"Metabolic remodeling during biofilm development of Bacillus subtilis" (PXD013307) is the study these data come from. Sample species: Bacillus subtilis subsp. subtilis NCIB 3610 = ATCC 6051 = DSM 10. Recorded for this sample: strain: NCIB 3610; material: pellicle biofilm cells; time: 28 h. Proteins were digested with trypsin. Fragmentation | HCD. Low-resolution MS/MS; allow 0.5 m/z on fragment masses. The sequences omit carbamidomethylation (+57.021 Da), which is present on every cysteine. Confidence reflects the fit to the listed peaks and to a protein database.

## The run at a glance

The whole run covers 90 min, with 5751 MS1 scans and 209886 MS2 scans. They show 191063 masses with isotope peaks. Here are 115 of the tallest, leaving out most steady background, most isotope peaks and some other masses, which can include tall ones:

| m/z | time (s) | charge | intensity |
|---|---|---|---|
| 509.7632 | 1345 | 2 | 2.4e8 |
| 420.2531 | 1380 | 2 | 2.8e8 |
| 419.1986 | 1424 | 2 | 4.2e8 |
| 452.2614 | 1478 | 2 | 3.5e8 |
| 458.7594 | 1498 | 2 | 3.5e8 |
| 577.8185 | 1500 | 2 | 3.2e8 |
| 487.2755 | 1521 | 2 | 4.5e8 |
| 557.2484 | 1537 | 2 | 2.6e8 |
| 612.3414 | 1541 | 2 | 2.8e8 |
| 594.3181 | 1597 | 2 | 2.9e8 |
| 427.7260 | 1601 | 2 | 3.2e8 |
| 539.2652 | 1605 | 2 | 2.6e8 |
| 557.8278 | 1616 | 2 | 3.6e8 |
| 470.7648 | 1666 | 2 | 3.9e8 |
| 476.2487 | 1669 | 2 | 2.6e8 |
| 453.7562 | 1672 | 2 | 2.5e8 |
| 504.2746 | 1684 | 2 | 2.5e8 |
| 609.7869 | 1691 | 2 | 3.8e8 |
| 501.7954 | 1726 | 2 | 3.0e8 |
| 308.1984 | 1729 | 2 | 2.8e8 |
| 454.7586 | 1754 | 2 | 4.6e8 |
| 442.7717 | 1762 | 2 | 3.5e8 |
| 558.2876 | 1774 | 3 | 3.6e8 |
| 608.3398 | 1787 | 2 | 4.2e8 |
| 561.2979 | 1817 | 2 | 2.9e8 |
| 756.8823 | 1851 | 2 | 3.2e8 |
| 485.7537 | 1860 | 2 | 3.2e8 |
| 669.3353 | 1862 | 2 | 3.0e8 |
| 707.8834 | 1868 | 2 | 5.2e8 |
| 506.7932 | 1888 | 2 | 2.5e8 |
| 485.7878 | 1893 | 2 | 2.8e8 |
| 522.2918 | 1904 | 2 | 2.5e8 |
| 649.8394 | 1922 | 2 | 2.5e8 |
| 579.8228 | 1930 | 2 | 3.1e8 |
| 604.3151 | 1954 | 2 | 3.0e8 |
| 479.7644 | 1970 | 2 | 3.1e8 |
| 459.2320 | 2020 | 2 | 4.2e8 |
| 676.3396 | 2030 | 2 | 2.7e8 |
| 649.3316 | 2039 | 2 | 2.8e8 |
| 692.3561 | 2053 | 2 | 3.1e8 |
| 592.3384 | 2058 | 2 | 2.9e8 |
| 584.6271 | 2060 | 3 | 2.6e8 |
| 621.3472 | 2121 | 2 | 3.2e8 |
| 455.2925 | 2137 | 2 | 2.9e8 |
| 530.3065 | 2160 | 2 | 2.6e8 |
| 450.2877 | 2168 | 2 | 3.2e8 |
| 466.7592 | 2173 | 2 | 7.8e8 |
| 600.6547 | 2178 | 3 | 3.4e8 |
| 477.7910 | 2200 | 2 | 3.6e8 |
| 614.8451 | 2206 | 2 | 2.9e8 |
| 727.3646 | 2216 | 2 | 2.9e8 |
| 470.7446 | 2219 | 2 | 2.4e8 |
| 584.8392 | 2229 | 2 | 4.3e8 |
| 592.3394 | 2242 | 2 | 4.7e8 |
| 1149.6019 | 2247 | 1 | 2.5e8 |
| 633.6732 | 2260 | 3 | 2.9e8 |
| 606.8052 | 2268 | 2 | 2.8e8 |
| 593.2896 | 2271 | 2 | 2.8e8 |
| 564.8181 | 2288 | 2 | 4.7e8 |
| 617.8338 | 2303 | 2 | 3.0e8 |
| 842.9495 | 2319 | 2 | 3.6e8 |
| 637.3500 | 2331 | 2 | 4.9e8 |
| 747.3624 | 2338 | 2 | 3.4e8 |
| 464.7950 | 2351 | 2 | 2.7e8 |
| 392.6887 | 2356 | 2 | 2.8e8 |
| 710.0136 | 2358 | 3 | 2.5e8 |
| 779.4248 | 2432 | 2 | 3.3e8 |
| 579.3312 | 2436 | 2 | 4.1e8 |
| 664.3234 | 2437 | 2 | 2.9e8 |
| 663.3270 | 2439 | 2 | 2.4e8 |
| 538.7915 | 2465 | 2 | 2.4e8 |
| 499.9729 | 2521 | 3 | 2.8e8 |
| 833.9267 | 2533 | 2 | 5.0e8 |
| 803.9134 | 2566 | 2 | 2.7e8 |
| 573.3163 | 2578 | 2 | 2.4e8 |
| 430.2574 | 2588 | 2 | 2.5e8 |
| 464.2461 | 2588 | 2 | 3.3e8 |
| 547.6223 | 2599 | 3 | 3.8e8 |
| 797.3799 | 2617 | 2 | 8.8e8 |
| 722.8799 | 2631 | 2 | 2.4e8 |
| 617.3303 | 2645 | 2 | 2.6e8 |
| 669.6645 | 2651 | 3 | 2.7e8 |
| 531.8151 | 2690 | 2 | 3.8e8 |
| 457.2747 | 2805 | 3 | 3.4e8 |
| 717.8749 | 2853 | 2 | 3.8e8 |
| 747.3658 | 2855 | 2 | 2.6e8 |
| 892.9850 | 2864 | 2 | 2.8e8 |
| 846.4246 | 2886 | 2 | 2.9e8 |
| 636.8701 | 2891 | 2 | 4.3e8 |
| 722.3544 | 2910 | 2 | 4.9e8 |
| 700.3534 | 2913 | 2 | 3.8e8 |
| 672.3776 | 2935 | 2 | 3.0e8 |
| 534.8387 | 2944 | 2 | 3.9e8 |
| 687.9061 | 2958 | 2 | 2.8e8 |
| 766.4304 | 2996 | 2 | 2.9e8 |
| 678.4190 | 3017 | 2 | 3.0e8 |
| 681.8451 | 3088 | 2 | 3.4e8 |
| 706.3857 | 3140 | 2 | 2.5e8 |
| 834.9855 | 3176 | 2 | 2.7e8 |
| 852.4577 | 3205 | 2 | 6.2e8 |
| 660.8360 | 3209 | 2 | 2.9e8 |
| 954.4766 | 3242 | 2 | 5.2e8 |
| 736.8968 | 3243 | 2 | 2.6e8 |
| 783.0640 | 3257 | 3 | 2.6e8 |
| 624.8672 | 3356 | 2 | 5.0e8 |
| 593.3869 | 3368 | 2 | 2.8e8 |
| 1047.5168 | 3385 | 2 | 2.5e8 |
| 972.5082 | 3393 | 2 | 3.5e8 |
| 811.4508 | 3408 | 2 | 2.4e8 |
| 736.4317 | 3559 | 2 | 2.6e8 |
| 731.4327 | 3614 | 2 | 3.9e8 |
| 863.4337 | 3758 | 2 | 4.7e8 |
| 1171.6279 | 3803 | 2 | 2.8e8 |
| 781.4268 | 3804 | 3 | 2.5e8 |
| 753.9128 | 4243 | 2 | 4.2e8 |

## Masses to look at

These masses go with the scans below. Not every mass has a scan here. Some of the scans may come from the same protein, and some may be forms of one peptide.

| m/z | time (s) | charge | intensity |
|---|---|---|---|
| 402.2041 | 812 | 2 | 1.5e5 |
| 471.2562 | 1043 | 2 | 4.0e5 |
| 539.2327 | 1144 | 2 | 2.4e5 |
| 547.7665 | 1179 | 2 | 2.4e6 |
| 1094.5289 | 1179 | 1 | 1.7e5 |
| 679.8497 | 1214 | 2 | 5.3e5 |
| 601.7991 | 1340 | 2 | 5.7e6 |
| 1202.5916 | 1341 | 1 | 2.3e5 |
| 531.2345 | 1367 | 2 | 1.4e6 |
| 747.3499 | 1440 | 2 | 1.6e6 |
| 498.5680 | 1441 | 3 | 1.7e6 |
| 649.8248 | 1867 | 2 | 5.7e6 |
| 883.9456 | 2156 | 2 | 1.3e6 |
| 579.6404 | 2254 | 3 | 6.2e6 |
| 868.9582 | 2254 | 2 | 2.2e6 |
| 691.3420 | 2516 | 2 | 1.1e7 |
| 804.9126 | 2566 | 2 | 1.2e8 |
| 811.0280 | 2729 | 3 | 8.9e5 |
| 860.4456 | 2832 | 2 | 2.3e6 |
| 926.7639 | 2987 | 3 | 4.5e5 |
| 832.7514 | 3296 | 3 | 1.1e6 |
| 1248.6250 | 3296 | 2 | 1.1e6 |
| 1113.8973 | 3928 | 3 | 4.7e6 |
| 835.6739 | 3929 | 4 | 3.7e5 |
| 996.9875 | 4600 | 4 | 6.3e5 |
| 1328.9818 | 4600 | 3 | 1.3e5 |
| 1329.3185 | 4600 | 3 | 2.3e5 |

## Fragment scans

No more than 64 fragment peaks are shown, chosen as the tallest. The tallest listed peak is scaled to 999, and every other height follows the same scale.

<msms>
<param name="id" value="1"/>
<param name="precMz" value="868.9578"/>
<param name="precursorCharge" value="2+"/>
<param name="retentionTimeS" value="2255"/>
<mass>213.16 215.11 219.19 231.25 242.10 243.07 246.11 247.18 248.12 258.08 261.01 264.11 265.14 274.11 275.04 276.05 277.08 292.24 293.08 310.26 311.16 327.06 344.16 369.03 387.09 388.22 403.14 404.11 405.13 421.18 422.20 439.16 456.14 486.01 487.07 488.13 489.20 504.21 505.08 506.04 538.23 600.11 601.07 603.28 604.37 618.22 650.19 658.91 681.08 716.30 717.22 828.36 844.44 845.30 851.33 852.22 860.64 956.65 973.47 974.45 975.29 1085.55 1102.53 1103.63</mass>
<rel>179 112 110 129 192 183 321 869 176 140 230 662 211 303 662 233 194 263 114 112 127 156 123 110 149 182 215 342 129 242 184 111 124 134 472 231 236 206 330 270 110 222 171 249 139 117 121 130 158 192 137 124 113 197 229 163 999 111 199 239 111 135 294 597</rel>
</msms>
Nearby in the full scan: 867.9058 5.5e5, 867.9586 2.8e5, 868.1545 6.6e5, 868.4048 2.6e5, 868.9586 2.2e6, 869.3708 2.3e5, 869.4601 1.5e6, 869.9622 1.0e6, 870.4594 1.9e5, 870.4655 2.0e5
Likeliest peptide: QYETLEEQLNTLKK
Assignment confidence: secure, 99%
Protein: Toxin YwqJ (ywqJ, P96722)
Interpreted peaks: 258.08: y2-NH3+, 264.11: a2+, 274.11: b2-H2O+, 275.04: y2+, 292.24: b2+, 388.22: y3+, 403.14: b3-H2O+, 404.11: b3-NH3+, 405.13: b3-NH3+ iso1, 421.18: b3+, 487.07: y8++, 489.20: y4+, 504.21: b4-H2O+, 505.08: b4-NH3+, 603.28: y5+, 618.22: b5-NH3+, 658.91: y11++, 716.30: y6+, 844.44: y7+, 973.47: y8+, 1085.55: y9-NH3+, 1102.53: y9+

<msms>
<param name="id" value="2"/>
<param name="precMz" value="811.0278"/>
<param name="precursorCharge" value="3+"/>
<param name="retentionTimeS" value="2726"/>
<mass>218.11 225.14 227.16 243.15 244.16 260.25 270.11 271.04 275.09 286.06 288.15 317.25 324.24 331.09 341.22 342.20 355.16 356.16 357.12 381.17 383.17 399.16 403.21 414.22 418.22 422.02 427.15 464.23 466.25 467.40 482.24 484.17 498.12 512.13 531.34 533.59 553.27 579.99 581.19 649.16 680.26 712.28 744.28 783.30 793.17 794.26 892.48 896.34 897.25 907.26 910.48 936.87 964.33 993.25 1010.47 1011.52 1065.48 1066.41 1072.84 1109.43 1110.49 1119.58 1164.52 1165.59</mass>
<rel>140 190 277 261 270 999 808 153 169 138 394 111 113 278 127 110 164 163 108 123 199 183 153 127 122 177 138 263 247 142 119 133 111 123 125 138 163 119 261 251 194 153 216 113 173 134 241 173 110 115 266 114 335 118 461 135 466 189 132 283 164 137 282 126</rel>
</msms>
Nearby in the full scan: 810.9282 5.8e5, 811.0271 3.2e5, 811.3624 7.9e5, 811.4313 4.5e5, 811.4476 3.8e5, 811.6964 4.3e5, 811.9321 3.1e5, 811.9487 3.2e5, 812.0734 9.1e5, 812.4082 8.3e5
Likeliest peptide: TWDGVCNFTGEVTGYYDYKR
Assignment confidence: secure, 99%
Protein: Toxin YwqJ (ywqJ, P96722)
Interpreted peaks: 260.25: a2+, 270.11: b2-H2O+, 288.15: b2+, 403.21: b3+, 466.25: y3+, 581.19: y4+, 744.28: y5+, 907.26: y6+, 936.87: y15++, 964.33: y7+, 1065.48: y8+, 1066.41: y8+ iso1, 1164.52: y9+

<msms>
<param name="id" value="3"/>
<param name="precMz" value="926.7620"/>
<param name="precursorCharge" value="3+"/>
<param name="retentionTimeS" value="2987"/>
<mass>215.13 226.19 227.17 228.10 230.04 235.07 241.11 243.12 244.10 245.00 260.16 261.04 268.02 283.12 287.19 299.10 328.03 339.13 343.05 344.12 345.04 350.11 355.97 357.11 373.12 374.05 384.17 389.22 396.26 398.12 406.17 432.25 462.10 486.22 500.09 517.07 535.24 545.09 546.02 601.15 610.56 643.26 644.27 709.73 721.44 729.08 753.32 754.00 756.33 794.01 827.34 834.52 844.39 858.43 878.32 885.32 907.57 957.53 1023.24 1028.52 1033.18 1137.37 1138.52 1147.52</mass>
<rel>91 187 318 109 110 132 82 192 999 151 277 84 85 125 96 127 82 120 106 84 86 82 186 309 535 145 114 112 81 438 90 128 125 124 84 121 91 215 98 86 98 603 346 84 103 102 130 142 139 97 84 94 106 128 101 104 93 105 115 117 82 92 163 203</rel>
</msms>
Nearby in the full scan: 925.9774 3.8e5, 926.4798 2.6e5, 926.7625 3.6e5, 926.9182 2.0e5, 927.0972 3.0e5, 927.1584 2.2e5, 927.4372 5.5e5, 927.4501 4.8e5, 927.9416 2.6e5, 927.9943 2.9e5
Likeliest peptide: DQELNDSYVETSFLDHELPNGDLK
Assignment confidence: probable, 90%
Protein: Toxin YwqJ (ywqJ, P96722)
Interpreted peaks: 243.12: y2-NH3+, 244.10: b2+, 260.16: y2+, 345.04: a3+, 373.12: b3+, 374.05: b3+ iso1, 432.25: y4+, 486.22: b4+, 643.26: y6+, 756.33: y7+, 885.32: y8+, 907.57: y16++, 1147.52: y20++

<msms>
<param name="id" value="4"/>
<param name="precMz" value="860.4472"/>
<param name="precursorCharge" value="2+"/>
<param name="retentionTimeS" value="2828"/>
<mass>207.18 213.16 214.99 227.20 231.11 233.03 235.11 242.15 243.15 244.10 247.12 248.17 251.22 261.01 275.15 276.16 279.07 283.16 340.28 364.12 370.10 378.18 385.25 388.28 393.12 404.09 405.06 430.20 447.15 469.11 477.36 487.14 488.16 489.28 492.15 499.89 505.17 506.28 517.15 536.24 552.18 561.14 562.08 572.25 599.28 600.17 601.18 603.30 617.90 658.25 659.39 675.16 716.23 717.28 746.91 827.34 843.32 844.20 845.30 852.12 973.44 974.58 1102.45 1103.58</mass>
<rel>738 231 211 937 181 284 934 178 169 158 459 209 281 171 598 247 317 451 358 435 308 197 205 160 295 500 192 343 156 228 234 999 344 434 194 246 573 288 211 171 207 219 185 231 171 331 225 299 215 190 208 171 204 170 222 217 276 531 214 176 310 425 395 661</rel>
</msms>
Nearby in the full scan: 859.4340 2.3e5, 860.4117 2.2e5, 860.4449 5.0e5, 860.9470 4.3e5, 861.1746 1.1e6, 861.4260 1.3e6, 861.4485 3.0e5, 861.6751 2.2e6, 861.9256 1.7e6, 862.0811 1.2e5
Against scan 1, this peptide measures about 17.02 Da lighter. Shared peaks include that scan's y2+, y3+, y4+, y5+, y8+ and y9+. Shifted by that mass: that scan's b3+ to 404.09.
Likeliest peptide: (-17.03)-QYETLEEQLNTLKK
Assignment confidence: secure, 99%
Protein: Toxin YwqJ (ywqJ, P96722)
Interpreted peaks: 247.12: a2+, 275.15: y2+, 388.28: y3+, 404.09: b3+, 405.06: b3+ iso1, 487.14: b4-H2O+ or y8++, 489.28: y4+, 505.17: b4+, 600.17: b5-H2O+, 603.30: y5+, 973.44: y8+, 1102.45: y9+

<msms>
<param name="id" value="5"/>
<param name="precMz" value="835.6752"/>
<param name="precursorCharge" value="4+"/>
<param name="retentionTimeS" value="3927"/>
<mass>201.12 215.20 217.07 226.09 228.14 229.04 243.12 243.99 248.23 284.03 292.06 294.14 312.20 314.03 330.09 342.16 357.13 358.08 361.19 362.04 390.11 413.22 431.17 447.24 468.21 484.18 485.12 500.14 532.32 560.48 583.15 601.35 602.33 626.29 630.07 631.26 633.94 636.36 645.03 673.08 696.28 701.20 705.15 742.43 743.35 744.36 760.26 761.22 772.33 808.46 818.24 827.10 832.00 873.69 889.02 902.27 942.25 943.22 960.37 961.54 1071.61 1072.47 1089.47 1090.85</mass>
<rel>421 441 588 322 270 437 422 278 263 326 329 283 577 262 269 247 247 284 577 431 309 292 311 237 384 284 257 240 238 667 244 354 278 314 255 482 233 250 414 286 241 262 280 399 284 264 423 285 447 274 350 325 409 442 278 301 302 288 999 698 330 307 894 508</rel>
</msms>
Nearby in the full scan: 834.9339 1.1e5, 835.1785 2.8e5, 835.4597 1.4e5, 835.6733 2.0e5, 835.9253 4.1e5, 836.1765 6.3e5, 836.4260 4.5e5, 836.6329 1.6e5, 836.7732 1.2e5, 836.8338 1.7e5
Likeliest peptide: DTITAVDKLDESLTTEYQNLESLDNAVLTK
Assignment confidence: probable, 90%
Protein: Toxin YwqJ (ywqJ, P96722)
Interpreted peaks: 217.07: b2+, 248.23: y2+, 330.09: b3+, 361.19: y3+, 413.22: b4-H2O+, 431.17: b4+, 484.18: b5-H2O+, 583.15: b6-H2O+, 601.35: b6+ or b11++, 645.03: b12++ or y6+, 701.20: b13++, 760.26: y7+, 960.37: y9+, 961.54: y9+ iso1, 1089.47: y10+

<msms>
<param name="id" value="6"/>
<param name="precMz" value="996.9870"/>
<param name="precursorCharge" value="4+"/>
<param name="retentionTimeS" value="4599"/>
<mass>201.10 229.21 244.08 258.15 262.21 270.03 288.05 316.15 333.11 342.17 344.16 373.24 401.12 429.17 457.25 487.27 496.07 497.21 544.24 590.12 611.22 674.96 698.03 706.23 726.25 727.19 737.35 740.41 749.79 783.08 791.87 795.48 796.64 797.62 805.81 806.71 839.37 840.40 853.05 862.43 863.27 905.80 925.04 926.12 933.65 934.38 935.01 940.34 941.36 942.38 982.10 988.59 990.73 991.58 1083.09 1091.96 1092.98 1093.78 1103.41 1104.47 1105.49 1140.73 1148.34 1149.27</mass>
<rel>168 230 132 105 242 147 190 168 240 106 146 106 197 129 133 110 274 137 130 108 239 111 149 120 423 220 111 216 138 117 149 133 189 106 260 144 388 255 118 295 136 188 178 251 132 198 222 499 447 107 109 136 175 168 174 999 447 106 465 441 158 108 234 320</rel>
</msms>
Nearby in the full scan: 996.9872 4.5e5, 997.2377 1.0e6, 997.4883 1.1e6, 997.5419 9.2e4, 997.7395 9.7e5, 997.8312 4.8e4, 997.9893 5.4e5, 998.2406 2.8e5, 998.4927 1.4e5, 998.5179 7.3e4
Likeliest peptide: ASEIVSAHKEEIDSILSGISDIIDLDMYTLDDYADK
Assignment confidence: secure, 99%
Protein: Toxin YwqJ (ywqJ, P96722)
Interpreted peaks: 244.08: y2-H2O+, 262.21: y2+, 270.03: b3-H2O+, 288.05: b3+, 333.11: y3+, 401.12: b4+, 496.07: y4+, 611.22: y5+, 726.25: y6+, 727.19: y6+ iso1, 795.48: b8+, 839.37: y7+, 840.40: y7+ iso1, 925.04: b18-H2O++, 934.38: b18++, 940.34: y8+, 990.73: b19++, 1091.96: b21++, 1103.41: y9+, 1148.34: b22++

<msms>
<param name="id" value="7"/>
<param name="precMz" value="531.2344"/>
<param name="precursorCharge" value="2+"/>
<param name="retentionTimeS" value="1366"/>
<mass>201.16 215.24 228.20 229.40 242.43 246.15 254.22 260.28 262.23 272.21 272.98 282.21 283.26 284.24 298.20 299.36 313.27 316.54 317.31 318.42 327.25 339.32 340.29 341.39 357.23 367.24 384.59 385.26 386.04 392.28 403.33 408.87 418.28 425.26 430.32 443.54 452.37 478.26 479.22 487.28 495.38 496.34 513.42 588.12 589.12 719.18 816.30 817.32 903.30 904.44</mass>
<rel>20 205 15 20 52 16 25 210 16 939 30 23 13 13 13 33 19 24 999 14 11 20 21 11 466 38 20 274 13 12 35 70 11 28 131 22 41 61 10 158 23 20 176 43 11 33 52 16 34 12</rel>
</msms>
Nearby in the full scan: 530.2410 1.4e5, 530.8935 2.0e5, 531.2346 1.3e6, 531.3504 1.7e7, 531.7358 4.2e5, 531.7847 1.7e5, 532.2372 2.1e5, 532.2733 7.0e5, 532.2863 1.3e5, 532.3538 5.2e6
Likeliest peptide: SASPMYYDK
Assignment confidence: probable, 90%
Protein: Toxin YwqJ (ywqJ, P96722)
Interpreted peaks: 408.87: y6++, 425.26: y3+, 452.37: y7++, 588.12: y4+, 589.12: y4+ iso1, 719.18: y5+, 816.30: y6+, 817.32: y6+ iso1, 903.30: y7+, 904.44: y7+ iso1

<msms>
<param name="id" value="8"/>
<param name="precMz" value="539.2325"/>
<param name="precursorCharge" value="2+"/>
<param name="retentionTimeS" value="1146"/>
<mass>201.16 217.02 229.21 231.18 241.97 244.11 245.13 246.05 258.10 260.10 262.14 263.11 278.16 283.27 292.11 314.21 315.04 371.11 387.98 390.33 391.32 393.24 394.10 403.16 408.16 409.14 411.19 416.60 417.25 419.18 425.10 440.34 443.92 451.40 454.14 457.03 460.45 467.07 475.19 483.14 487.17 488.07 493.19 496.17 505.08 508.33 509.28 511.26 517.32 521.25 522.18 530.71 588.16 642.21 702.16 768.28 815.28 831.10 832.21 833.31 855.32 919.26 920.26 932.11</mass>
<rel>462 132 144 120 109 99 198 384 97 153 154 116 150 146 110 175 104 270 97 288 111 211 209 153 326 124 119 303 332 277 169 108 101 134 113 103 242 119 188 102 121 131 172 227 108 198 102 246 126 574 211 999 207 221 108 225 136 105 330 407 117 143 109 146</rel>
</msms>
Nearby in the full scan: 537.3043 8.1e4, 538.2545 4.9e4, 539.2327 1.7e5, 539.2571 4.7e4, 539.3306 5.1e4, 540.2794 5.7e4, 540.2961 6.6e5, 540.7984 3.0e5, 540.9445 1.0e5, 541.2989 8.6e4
Relative to scan 7, this peptide measures about 16.00 Da heavier. The peaks in common include that scan's y3+ and y4+. Moved by the same mass, divided by the ion's charge: scan 7's y6+ to 832.21, y6++ to 416.60, y7+ to 919.26.
Likeliest peptide: SASPM(+15.99)YYDK
Assignment confidence: secure, 98%
Protein: Toxin YwqJ (ywqJ, P96722)
Interpreted peaks: 246.05: b3+, 262.14: y2+, 416.60: y6++, 425.10: y3+, 588.16: y4+, 832.21: y6+, 919.26: y7+

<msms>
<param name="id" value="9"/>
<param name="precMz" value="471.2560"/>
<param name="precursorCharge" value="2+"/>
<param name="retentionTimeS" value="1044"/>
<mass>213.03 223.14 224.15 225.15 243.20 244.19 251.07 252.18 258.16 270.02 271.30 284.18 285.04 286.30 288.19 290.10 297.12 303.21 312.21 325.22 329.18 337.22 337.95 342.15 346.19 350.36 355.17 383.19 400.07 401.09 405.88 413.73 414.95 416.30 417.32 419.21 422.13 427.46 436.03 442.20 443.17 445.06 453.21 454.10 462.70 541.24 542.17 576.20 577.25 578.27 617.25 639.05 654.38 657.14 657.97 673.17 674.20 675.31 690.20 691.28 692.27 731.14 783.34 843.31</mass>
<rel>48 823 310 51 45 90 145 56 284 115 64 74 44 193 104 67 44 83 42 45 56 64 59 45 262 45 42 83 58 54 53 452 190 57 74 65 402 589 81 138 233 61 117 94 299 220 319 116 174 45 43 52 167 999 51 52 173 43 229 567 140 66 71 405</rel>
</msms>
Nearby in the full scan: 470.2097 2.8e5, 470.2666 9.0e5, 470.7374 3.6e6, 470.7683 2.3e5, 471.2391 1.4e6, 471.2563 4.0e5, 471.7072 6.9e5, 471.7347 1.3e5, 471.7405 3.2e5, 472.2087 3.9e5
Likeliest peptide: ASEIVSAHK
Assignment confidence: secure, 99%
Protein: Toxin YwqJ (ywqJ, P96722)
Interpreted peaks: 270.02: b3-H2O+, 284.18: y2+, 288.19: b3+, 337.22: y3-H2O+, 355.17: y3+, 383.19: b4-H2O+, 436.03: y8++, 442.20: y4+, 541.24: y5+, 654.38: y6+, 783.34: y7+

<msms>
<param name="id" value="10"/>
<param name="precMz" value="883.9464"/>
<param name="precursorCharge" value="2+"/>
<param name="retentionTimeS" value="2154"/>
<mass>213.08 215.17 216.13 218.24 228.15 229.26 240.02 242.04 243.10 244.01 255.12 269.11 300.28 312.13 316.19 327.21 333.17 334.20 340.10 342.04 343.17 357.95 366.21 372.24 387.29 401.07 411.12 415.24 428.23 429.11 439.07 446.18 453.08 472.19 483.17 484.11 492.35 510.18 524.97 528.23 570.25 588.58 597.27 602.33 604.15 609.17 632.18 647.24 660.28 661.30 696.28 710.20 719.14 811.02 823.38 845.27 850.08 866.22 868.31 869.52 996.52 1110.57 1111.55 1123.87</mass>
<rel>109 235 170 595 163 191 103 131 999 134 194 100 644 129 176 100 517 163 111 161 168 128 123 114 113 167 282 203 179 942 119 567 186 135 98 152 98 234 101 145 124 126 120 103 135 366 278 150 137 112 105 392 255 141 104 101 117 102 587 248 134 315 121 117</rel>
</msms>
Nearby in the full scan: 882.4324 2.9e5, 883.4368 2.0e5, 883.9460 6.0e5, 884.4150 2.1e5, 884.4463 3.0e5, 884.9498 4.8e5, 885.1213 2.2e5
Likeliest peptide: SVIEVENQGTTYIDAK
Assignment confidence: secure, 99%
Protein: Toxin YwqJ (ywqJ, P96722)
Interpreted peaks: 218.24: y2+, 300.28: b3+, 333.17: y3+, 401.07: a4+, 411.12: b4-H2O+, 428.23: y4-H2O+, 429.11: b4+, 446.18: y4+, 510.18: b5-H2O+, 528.23: b5+, 609.17: y5+, 710.20: y6+, 868.31: y8+, 996.52: y9+, 1110.57: y10+, 1111.55: y10+ iso1

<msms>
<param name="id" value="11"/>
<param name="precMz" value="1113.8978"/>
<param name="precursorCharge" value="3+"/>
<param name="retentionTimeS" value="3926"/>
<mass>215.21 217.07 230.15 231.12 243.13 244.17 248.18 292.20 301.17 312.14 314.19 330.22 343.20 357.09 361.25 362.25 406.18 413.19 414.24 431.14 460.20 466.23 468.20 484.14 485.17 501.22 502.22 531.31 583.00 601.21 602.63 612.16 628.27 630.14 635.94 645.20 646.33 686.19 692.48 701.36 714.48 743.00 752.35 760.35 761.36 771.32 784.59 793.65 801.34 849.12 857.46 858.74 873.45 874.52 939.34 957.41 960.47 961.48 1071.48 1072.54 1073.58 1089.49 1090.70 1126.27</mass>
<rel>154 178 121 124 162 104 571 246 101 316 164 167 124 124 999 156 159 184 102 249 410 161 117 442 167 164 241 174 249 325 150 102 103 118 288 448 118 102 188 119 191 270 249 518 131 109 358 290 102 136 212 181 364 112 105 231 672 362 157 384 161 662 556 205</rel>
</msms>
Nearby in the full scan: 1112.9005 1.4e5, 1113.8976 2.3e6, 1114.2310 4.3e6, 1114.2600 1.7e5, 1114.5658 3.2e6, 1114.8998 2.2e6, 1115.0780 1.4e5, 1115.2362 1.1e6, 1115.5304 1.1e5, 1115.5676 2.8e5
Same neutral mass as scan 5, at another charge and at about the same time. Recurring here: scan 5's b3+, b4+, b13++, y2+, y3+, y7+, y9+ and y10+.
Likeliest peptide: DTITAVDKLDESLTTEYQNLESLDNAVLTK
Assignment confidence: secure, 99%
Protein: Toxin YwqJ (ywqJ, P96722)
Interpreted peaks: 217.07: b2+, 231.12: y2-NH3+ or y4++, 248.18: y2+, 312.14: b3-H2O+, 330.22: b3+, 343.20: y3-H2O+, 361.25: y3+, 362.25: y3+ iso1, 431.14: b4+, 460.20: y4+, 484.14: b5-H2O+, 485.17: b5-H2O+ iso1, 502.22: b5+, 531.31: y5+, 601.21: b6+, 628.27: y6-NH3+, 645.20: y6+, 646.33: y6+ iso1, 701.36: b13++, 760.35: y7+, 761.36: y7+ iso1, 873.45: y8+, 874.52: y8+ iso1, 957.41: b9+, 960.47: y9+, 961.48: y9+ iso1, 1071.48: y10-H2O+, 1072.54: b10+, 1073.58: b10+ iso1, 1089.49: y10+

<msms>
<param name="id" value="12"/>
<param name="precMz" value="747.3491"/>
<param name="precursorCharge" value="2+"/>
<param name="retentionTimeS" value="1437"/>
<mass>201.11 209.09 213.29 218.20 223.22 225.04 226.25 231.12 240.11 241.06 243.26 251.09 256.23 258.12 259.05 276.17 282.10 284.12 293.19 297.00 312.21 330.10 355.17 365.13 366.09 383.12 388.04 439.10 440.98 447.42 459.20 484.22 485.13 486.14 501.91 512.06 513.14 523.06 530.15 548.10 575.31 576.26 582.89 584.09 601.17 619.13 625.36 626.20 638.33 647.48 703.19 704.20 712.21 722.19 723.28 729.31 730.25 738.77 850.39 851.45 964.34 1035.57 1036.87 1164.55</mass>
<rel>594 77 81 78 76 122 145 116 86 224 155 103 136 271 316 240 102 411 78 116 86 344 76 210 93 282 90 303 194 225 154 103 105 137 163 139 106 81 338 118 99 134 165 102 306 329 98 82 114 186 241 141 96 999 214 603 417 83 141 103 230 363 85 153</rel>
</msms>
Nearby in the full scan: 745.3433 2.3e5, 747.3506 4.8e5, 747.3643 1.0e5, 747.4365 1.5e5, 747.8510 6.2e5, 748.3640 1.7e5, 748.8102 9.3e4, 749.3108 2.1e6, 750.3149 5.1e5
Likeliest peptide: AEEEANKPWYEK
Assignment confidence: secure, 99%
Protein: Toxin YwqJ (ywqJ, P96722)
Interpreted peaks: 201.11: b2+, 258.12: y2-H2O+, 259.05: y2-NH3+, 276.17: y2+, 312.21: b3-H2O+, 330.10: b3+, 439.10: y3+, 440.98: b4-H2O+, 459.20: b4+, 512.06: b5-H2O+, 530.15: b5+, 582.89: y9++, 625.36: y4+, 647.48: y10++, 722.19: y5+, 723.28: y5+ iso1, 850.39: y6+, 964.34: y7+, 1035.57: y8+, 1164.55: y9+

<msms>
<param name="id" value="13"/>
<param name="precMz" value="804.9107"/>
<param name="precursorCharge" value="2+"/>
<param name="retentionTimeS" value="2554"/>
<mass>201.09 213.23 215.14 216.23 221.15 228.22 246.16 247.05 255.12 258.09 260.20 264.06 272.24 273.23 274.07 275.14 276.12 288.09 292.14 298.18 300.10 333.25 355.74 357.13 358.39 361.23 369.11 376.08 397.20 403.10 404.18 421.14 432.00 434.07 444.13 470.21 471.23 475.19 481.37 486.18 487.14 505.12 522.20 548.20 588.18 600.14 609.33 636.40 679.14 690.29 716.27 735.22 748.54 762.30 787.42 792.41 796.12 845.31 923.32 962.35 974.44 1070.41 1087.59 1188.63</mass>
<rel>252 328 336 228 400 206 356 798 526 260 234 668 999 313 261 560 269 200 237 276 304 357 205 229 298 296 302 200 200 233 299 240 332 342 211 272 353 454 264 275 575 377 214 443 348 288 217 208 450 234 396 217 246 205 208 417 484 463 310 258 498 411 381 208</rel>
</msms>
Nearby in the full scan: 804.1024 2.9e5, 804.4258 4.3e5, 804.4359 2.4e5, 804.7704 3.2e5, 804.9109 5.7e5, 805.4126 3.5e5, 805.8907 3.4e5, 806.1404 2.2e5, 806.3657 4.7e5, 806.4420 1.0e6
Compared with scan 1, this peptide measures about 128.09 Da lighter. The peaks in common include that scan's b2+ and b3+. Moved by the same mass: that scan's y3+ to 260.20 (y2+ here), y4+ to 361.23 (y3+ here), y5+ to 475.19 (y4+ here), y6+ to 588.18 (y5+ here), y7+ to 716.27 (y6+ here).
Likeliest peptide: QYETLEEQLNTLK
Assignment confidence: secure, 99%
Protein: Toxin YwqJ (ywqJ, P96722)
Interpreted peaks: 260.20: y2+, 264.06: a2+, 292.14: b2+, 361.23: y3+, 403.10: b3-H2O+, 404.18: b3-NH3+, 421.14: b3+, 475.19: y4+, 505.12: b4-NH3+, 522.20: b4+, 588.18: y5+, 716.27: y6+, 796.12: precursor-H2O++, 845.31: y7+, 974.44: y8+, 1087.59: y9+, 1188.63: y10+

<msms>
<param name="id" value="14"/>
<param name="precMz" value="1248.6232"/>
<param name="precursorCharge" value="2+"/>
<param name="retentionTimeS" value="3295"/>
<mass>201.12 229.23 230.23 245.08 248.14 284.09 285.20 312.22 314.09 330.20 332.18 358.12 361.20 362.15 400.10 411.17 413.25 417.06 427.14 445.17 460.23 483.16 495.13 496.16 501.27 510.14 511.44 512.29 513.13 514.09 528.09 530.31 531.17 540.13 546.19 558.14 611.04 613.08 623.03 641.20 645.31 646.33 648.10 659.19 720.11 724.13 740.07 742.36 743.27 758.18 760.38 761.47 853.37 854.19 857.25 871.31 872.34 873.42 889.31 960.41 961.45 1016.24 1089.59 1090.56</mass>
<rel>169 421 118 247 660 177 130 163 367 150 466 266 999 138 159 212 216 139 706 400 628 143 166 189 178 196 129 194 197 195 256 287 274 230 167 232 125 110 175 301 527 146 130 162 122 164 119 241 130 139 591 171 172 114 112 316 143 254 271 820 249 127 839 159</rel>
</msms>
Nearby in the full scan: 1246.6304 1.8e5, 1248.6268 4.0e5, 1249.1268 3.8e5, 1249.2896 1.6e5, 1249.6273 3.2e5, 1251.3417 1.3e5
Relative to scan 11, the neutral mass is about 843.44 Da lighter. The peaks in common include scan 11's y2+, y3+, y4+, y6+, y8+, y9+ and y10+. Moved by the same mass: that scan's b10+ to 229.23 (b2+ here).
Likeliest peptide: LDESLTTEYQNLESLDNAVLTK
Assignment confidence: secure, 99%
Protein: Toxin YwqJ (ywqJ, P96722)
Interpreted peaks: 201.12: a2+, 229.23: b2+, 248.14: y2+, 330.20: a3+, 358.12: b3+, 361.20: y3+, 362.15: y3+ iso1, 417.06: a4+, 427.14: b4-H2O+, 445.17: b4+, 460.23: y4+, 530.31: a5+, 540.13: b5-H2O+, 558.14: b5+, 641.20: b6-H2O+, 645.31: y6+, 646.33: y6+ iso1, 659.19: b6+, 742.36: b7-H2O+ or y7-H2O+, 760.38: y7+ or b7+, 871.31: b8-H2O+, 872.34: b8-H2O+ iso1, 873.42: y8+, 889.31: b8+, 960.41: y9+, 961.45: y9+ iso1, 1089.59: y10+, 1090.56: y10+ iso1

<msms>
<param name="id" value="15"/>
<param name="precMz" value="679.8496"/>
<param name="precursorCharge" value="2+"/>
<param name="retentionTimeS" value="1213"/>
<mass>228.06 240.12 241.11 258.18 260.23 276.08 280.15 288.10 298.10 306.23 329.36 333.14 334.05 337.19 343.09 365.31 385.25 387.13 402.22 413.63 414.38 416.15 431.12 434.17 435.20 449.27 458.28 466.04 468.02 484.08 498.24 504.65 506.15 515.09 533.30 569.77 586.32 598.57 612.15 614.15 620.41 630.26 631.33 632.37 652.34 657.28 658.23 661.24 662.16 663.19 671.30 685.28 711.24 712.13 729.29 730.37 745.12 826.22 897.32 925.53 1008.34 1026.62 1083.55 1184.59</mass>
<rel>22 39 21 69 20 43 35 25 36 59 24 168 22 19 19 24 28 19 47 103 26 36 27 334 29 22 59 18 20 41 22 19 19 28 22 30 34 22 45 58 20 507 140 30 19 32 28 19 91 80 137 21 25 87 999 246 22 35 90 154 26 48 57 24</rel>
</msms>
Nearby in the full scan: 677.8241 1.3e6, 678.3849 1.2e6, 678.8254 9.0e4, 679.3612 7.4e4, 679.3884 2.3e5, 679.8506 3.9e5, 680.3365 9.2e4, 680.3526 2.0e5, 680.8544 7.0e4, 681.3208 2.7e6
Likeliest peptide: RATEGVDPVTGEK
Assignment confidence: secure, 99%
Protein: Toxin YwqJ (ywqJ, P96722)
Interpreted peaks: 228.06: b2+, 258.18: y2-H2O+, 276.08: y2+, 333.14: y3+, 413.63: b8++ or y8-H2O++, 416.15: y4-H2O+, 434.17: y4+, 435.20: y4+ iso1, 458.28: b4+, 498.24: b5-NH3+, 533.30: y5+, 586.32: a6+, 614.15: b6+, 630.26: y6+, 631.33: y6+ iso1, 711.24: b7-H2O+, 729.29: b7+, 730.37: b7+ iso1, 925.53: b9+, 1026.62: b10+, 1083.55: b11+

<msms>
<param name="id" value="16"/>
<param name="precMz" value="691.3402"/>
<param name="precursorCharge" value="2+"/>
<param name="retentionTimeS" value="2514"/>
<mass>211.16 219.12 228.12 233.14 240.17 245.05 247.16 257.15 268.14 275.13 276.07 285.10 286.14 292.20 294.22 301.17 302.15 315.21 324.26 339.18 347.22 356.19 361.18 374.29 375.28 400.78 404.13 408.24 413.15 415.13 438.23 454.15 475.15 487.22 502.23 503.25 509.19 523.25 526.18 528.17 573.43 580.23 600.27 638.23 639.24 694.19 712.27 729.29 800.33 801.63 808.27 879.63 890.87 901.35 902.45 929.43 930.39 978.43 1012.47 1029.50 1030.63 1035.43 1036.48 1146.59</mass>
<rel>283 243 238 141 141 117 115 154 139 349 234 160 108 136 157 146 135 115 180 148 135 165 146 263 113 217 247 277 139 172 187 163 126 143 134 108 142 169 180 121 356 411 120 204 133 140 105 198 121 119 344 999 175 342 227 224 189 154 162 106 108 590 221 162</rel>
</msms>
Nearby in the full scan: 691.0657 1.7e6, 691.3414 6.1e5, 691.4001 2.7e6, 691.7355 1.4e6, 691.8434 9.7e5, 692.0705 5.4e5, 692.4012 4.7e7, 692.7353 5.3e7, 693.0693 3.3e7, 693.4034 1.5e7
Likeliest peptide: AFQGVADLGDNFK
Assignment confidence: secure, 99%
Protein: Toxin YwqJ (ywqJ, P96722)
Interpreted peaks: 219.12: b2+, 294.22: y2+, 347.22: b3+ or y6++, 404.13: b4+, 408.24: y3+, 475.15: a5+, 503.25: b5+, 523.25: y4+, 573.43: y11-H2O++, 580.23: y5+, 808.27: y7+, 879.63: y8+, 978.43: y9+, 1035.43: y10+, 1036.48: y10+ iso1

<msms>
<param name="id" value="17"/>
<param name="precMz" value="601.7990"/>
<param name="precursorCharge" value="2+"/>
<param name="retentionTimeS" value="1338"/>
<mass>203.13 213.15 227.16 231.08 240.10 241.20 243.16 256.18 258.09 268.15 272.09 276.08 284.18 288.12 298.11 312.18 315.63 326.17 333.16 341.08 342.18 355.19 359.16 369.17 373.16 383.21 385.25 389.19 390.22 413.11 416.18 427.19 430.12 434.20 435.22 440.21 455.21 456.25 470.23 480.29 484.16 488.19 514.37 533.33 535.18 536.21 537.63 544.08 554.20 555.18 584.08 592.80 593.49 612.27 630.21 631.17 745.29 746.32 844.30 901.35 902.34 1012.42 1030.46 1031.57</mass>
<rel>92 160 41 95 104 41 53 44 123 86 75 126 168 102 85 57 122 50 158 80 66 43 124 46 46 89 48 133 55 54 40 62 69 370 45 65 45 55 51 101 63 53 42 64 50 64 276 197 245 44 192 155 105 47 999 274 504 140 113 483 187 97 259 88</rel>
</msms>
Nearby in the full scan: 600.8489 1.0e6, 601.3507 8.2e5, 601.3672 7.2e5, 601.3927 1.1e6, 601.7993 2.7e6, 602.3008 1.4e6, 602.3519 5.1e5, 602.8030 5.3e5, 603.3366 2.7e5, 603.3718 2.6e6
Compared with scan 15, the neutral mass is about 156.10 Da lighter. Shared peaks include that scan's y2+, y3+, y4+, y5+ and y6+.
Likeliest peptide: ATEGVDPVTGEK
Assignment confidence: secure, 99%
Protein: Toxin YwqJ (ywqJ, P96722)
Interpreted peaks: 258.09: y2-H2O+, 276.08: y2+, 284.18: b3-H2O+, 315.63: y6++, 333.16: y3+, 341.08: b4-H2O+, 359.16: b4+, 373.16: y7++, 416.18: y4-H2O+, 430.12: a5+, 434.20: y4+, 435.22: y4+ iso1, 440.21: b5-H2O+, 533.33: y5+, 592.80: precursor-H2O++, 612.27: y6-H2O+, 630.21: y6+, 631.17: y6+ iso1, 745.29: y7+, 746.32: y7+ iso1, 844.30: y8+, 901.35: y9+, 902.34: y9+ iso1, 1012.42: y10-H2O+, 1030.46: y10+, 1031.57: y10+ iso1

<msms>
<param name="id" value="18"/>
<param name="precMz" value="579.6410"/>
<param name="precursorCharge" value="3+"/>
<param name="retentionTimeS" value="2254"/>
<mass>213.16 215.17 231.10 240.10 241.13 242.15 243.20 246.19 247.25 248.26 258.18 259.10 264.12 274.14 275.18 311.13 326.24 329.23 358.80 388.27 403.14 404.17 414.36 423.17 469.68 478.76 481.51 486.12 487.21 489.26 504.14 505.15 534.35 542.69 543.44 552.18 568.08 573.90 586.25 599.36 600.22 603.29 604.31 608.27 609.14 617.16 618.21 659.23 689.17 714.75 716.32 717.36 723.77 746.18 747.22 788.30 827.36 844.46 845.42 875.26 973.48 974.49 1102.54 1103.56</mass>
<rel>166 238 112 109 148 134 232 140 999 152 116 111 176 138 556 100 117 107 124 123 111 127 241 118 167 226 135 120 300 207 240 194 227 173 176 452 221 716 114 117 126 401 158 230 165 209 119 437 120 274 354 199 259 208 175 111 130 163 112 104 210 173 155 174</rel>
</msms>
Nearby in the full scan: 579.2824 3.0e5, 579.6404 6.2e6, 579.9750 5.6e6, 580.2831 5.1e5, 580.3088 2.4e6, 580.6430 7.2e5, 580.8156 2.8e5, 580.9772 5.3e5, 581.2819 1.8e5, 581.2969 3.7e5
Same neutral mass as scan 1, at another charge and at about the same time. The peaks in common include scan 1's y4+, y5+, y6+, y7+, y8+, y8++, y9+ and y11++.
Likeliest peptide: QYETLEEQLNTLKK
Assignment confidence: secure, 99%
Protein: Toxin YwqJ (ywqJ, P96722)
Interpreted peaks: 264.12: a2+, 275.18: y2+, 358.80: y6++, 388.27: y3+, 423.17: y7++, 487.21: y8++, 489.26: y4+, 504.14: b4-H2O+, 552.18: y9++, 573.90: precursor-H2O+++, 586.25: y5-NH3+, 603.29: y5+, 604.31: y5+ iso1, 608.27: y10++, 659.23: y11++, 716.32: y6+, 717.36: y6+ iso1, 844.46: y7+, 845.42: y7+ iso1, 875.26: b7-H2O+, 973.48: y8+, 1102.54: y9+

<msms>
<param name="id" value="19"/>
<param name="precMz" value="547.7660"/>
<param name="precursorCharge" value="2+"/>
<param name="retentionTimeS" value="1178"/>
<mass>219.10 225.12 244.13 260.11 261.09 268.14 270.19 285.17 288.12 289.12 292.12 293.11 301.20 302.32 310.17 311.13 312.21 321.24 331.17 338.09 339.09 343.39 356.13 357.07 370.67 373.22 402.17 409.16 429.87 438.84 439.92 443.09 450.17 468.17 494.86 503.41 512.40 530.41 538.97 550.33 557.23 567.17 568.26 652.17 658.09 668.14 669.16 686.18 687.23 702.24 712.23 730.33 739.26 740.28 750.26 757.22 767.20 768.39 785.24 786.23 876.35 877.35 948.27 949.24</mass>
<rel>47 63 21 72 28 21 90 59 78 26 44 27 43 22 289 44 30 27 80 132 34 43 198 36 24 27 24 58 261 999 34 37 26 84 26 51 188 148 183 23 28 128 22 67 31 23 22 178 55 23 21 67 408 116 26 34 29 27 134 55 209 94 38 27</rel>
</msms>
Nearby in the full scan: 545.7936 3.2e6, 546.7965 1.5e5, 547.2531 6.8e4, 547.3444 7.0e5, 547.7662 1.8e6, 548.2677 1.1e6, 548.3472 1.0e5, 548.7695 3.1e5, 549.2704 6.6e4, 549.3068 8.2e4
Likeliest peptide: AFHSNEVYK
Assignment confidence: secure, 99%
Protein: Toxin YwqJ (ywqJ, P96722)
Interpreted peaks: 219.10: b2+, 292.12: y2-H2O+, 310.17: y2+, 338.09: b3-H2O+, 356.13: b3+, 357.07: b3+ iso1, 409.16: y3+, 429.87: y7-H2O++, 438.84: y7++, 443.09: b4+, 512.40: y8++, 538.97: precursor-H2O++, 557.23: b5+, 652.17: y5+, 668.14: b6-H2O+, 686.18: b6+, 687.23: b6+ iso1, 739.26: y6+, 740.28: y6+ iso1, 767.20: b7-H2O+, 785.24: b7+, 786.23: b7+ iso1, 876.35: y7+, 877.35: y7+ iso1, 948.27: b8+, 949.24: b8+ iso1

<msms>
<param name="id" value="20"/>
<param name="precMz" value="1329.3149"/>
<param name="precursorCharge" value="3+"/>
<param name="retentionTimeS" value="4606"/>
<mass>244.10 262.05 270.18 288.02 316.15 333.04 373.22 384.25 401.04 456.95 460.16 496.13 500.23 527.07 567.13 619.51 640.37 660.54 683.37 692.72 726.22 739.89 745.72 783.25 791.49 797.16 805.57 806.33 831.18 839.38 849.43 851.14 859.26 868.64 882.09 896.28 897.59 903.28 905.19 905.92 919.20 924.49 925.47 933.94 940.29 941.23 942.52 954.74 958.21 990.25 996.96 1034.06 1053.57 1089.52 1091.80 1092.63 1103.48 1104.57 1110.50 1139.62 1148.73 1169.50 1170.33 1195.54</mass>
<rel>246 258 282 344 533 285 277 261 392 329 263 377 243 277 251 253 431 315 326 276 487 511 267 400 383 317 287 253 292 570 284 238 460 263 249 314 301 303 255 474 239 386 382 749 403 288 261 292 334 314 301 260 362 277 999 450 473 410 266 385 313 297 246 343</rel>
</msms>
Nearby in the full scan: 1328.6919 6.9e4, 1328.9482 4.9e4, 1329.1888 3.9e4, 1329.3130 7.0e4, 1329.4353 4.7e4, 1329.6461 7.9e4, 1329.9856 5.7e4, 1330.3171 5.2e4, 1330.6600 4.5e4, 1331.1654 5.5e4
Likeliest peptide: ASEIVSAHKEEIDSILSGISDIIDLDMYTLDDYADK picked at isotope +1
Assignment confidence: probable, 90%
Protein: Toxin YwqJ (ywqJ, P96722)
Interpreted peaks: 244.10: y2-H2O+, 262.05: y2+, 288.02: b3+, 333.04: y3+, 401.04: b4+, 496.13: y4+, 500.23: b5+, 527.07: b10++, 726.22: y6+, 805.57: b15++, 839.38: y7+, 933.94: b18++, 940.29: y8+, 941.23: y8+ iso1, 990.25: b19++, 1034.06: b20++, 1091.80: b21++, 1103.48: y9+, 1104.57: y9+ iso1, 1195.54: y32+++ or b23-H2O++

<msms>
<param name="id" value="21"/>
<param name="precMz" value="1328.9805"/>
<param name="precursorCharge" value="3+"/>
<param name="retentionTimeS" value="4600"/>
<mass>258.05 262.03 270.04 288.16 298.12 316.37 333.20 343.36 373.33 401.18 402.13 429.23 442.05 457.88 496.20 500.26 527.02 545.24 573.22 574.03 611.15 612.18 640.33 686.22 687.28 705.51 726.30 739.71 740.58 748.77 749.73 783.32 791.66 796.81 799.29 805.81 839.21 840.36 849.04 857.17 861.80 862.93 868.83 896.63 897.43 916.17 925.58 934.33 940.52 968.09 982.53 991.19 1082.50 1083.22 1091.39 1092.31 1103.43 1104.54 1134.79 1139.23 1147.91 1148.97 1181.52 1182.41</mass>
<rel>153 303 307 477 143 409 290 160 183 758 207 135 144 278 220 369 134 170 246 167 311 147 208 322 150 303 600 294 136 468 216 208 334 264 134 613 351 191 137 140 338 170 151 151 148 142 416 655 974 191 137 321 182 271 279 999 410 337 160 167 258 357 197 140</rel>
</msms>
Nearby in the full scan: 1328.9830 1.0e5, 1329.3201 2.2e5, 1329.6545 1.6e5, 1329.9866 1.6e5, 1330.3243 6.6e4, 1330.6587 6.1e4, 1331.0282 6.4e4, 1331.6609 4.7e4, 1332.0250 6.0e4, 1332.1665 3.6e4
The same neutral mass as scan 6, at another charge and at about the same time. Recurring here: that scan's y2+, y3+, y4+, y5+, y6+, y7+, y8+ and y9+.
Likeliest peptide: ASEIVSAHKEEIDSILSGISDIIDLDMYTLDDYADK
Assignment confidence: secure, 99%
Protein: Toxin YwqJ (ywqJ, P96722)
Interpreted peaks: 262.03: y2+, 288.16: b3+, 333.20: y3+, 401.18: b4+, 402.13: b4+ iso1, 496.20: y4+, 500.26: b5+, 527.02: b10++, 611.15: y5+, 612.18: y5+ iso1, 640.33: b7-H2O+, 705.51: b13++, 726.30: y6+, 748.77: b14++, 839.21: y7+, 840.36: y7+ iso1, 934.33: b18++, 940.52: y8+, 1082.50: b21-H2O++, 1091.39: b21++, 1103.43: y9+, 1104.54: y9+ iso1, 1139.23: b22-H2O++, 1181.52: b11+, 1182.41: b11+ iso1

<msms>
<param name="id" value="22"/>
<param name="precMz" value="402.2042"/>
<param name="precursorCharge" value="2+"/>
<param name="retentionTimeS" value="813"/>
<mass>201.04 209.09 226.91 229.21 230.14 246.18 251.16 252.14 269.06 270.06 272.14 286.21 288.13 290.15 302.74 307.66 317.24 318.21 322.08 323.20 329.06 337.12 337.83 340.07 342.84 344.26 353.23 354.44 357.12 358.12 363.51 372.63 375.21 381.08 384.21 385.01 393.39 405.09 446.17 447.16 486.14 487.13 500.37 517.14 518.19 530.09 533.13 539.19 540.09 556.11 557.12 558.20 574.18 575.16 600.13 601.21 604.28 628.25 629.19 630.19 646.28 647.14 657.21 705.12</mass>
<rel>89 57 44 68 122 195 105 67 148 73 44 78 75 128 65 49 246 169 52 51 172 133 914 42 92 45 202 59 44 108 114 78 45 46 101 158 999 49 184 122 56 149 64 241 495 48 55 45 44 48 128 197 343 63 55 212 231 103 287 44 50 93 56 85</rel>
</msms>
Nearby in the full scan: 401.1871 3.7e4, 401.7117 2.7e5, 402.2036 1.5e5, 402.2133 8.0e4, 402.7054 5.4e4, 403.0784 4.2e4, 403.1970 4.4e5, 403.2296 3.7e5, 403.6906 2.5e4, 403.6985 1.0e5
Likeliest peptide: TQQAEAR
Assignment confidence: secure, 99%
Protein: Toxin YwqJ (ywqJ, P96722)
Interpreted peaks: 230.14: b2+, 246.18: y2+, 340.07: b3-H2O+, 357.12: y3-H2O+, 358.12: b3+, 375.21: y3+, 393.39: precursor-H2O++, 446.17: y4+, 558.20: b5+, 574.18: y5+, 575.16: y5+ iso1, 629.19: b6+, 630.19: b6+ iso1

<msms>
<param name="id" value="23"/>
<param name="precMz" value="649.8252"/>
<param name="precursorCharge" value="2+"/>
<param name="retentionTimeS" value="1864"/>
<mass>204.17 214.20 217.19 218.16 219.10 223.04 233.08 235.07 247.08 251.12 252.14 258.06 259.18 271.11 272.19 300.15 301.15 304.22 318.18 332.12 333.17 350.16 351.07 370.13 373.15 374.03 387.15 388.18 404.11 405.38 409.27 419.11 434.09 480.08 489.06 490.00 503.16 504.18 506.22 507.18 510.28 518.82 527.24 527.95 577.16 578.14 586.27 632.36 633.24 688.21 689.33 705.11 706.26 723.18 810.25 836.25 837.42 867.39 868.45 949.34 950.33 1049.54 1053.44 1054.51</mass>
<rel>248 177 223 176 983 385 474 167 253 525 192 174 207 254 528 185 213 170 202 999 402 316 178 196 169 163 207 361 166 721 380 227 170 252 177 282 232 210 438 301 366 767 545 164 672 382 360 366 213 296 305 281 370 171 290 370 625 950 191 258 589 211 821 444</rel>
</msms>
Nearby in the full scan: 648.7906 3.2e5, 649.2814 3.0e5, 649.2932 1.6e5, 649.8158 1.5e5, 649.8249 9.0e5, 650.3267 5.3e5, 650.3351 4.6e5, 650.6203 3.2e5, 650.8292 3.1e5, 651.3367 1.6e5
Likeliest peptide: YSVLMQATSNGK
Assignment confidence: secure, 99%
Protein: Toxin YwqJ (ywqJ, P96722)
Interpreted peaks: 204.17: y2+, 223.04: a2+, 233.08: b2-H2O+, 251.12: b2+, 300.15: y3-H2O+, 301.15: y3-NH3+, 318.18: y3+, 332.12: b3-H2O+, 350.16: b3+, 387.15: y4-H2O+, 405.38: y4+, 506.22: y5+, 577.16: y6+, 688.21: y7-NH3+, 705.11: y7+ or b6-NH3+, 836.25: y8+, 949.34: y9+

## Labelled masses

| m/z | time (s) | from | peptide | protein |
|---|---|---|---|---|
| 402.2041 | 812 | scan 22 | TQQAEAR | ywqJ |
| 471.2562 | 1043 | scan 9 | ASEIVSAHK | ywqJ |
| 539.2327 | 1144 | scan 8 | SASPM(+15.99)YYDK | ywqJ |
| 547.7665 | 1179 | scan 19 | AFHSNEVYK | ywqJ |
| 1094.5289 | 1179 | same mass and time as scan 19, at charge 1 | AFHSNEVYK | ywqJ |
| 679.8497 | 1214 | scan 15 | RATEGVDPVTGEK | ywqJ |
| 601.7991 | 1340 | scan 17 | ATEGVDPVTGEK | ywqJ |
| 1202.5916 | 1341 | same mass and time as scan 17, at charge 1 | ATEGVDPVTGEK | ywqJ |
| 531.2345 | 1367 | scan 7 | SASPMYYDK | ywqJ |
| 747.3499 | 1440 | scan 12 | AEEEANKPWYEK | ywqJ |
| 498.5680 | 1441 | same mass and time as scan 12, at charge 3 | AEEEANKPWYEK | ywqJ |
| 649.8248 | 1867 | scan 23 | YSVLMQATSNGK | ywqJ |
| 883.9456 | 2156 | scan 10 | SVIEVENQGTTYIDAK | ywqJ |
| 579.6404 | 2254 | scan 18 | QYETLEEQLNTLKK | ywqJ |
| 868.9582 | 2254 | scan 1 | QYETLEEQLNTLKK | ywqJ |
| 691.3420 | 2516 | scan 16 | AFQGVADLGDNFK | ywqJ |
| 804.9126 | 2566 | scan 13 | QYETLEEQLNTLK | ywqJ |
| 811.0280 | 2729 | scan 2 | TWDGVCNFTGEVTGYYDYKR | ywqJ |
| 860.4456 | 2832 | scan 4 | (-17.03)-QYETLEEQLNTLKK | ywqJ |
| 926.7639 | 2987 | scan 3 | DQELNDSYVETSFLDHELPNGDLK | ywqJ |
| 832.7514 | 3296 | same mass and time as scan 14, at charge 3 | LDESLTTEYQNLESLDNAVLTK | ywqJ |
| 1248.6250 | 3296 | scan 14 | LDESLTTEYQNLESLDNAVLTK | ywqJ |
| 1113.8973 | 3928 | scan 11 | DTITAVDKLDESLTTEYQNLESLDNAVLTK | ywqJ |
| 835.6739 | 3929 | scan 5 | DTITAVDKLDESLTTEYQNLESLDNAVLTK | ywqJ |
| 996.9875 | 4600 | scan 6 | ASEIVSAHKEEIDSILSGISDIIDLDMYTLDDYADK | ywqJ |
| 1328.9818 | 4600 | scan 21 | ASEIVSAHKEEIDSILSGISDIIDLDMYTLDDYADK | ywqJ |
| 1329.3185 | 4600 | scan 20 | ASEIVSAHKEEIDSILSGISDIIDLDMYTLDDYADK picked at isotope +1 | ywqJ |

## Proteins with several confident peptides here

- Scans 1, 2, 3, 4, 5, 6, 7, 8, 9, 10, 11, 12, 13, 14, 15, 16, 17, 18, 19, 20, 21, 22 and 23: 17 peptides of Toxin YwqJ (ywqJ, P96722). These scans cover residues 20-46, 87-146, 156-206, 208-239 and 245-288 of its 602 residues.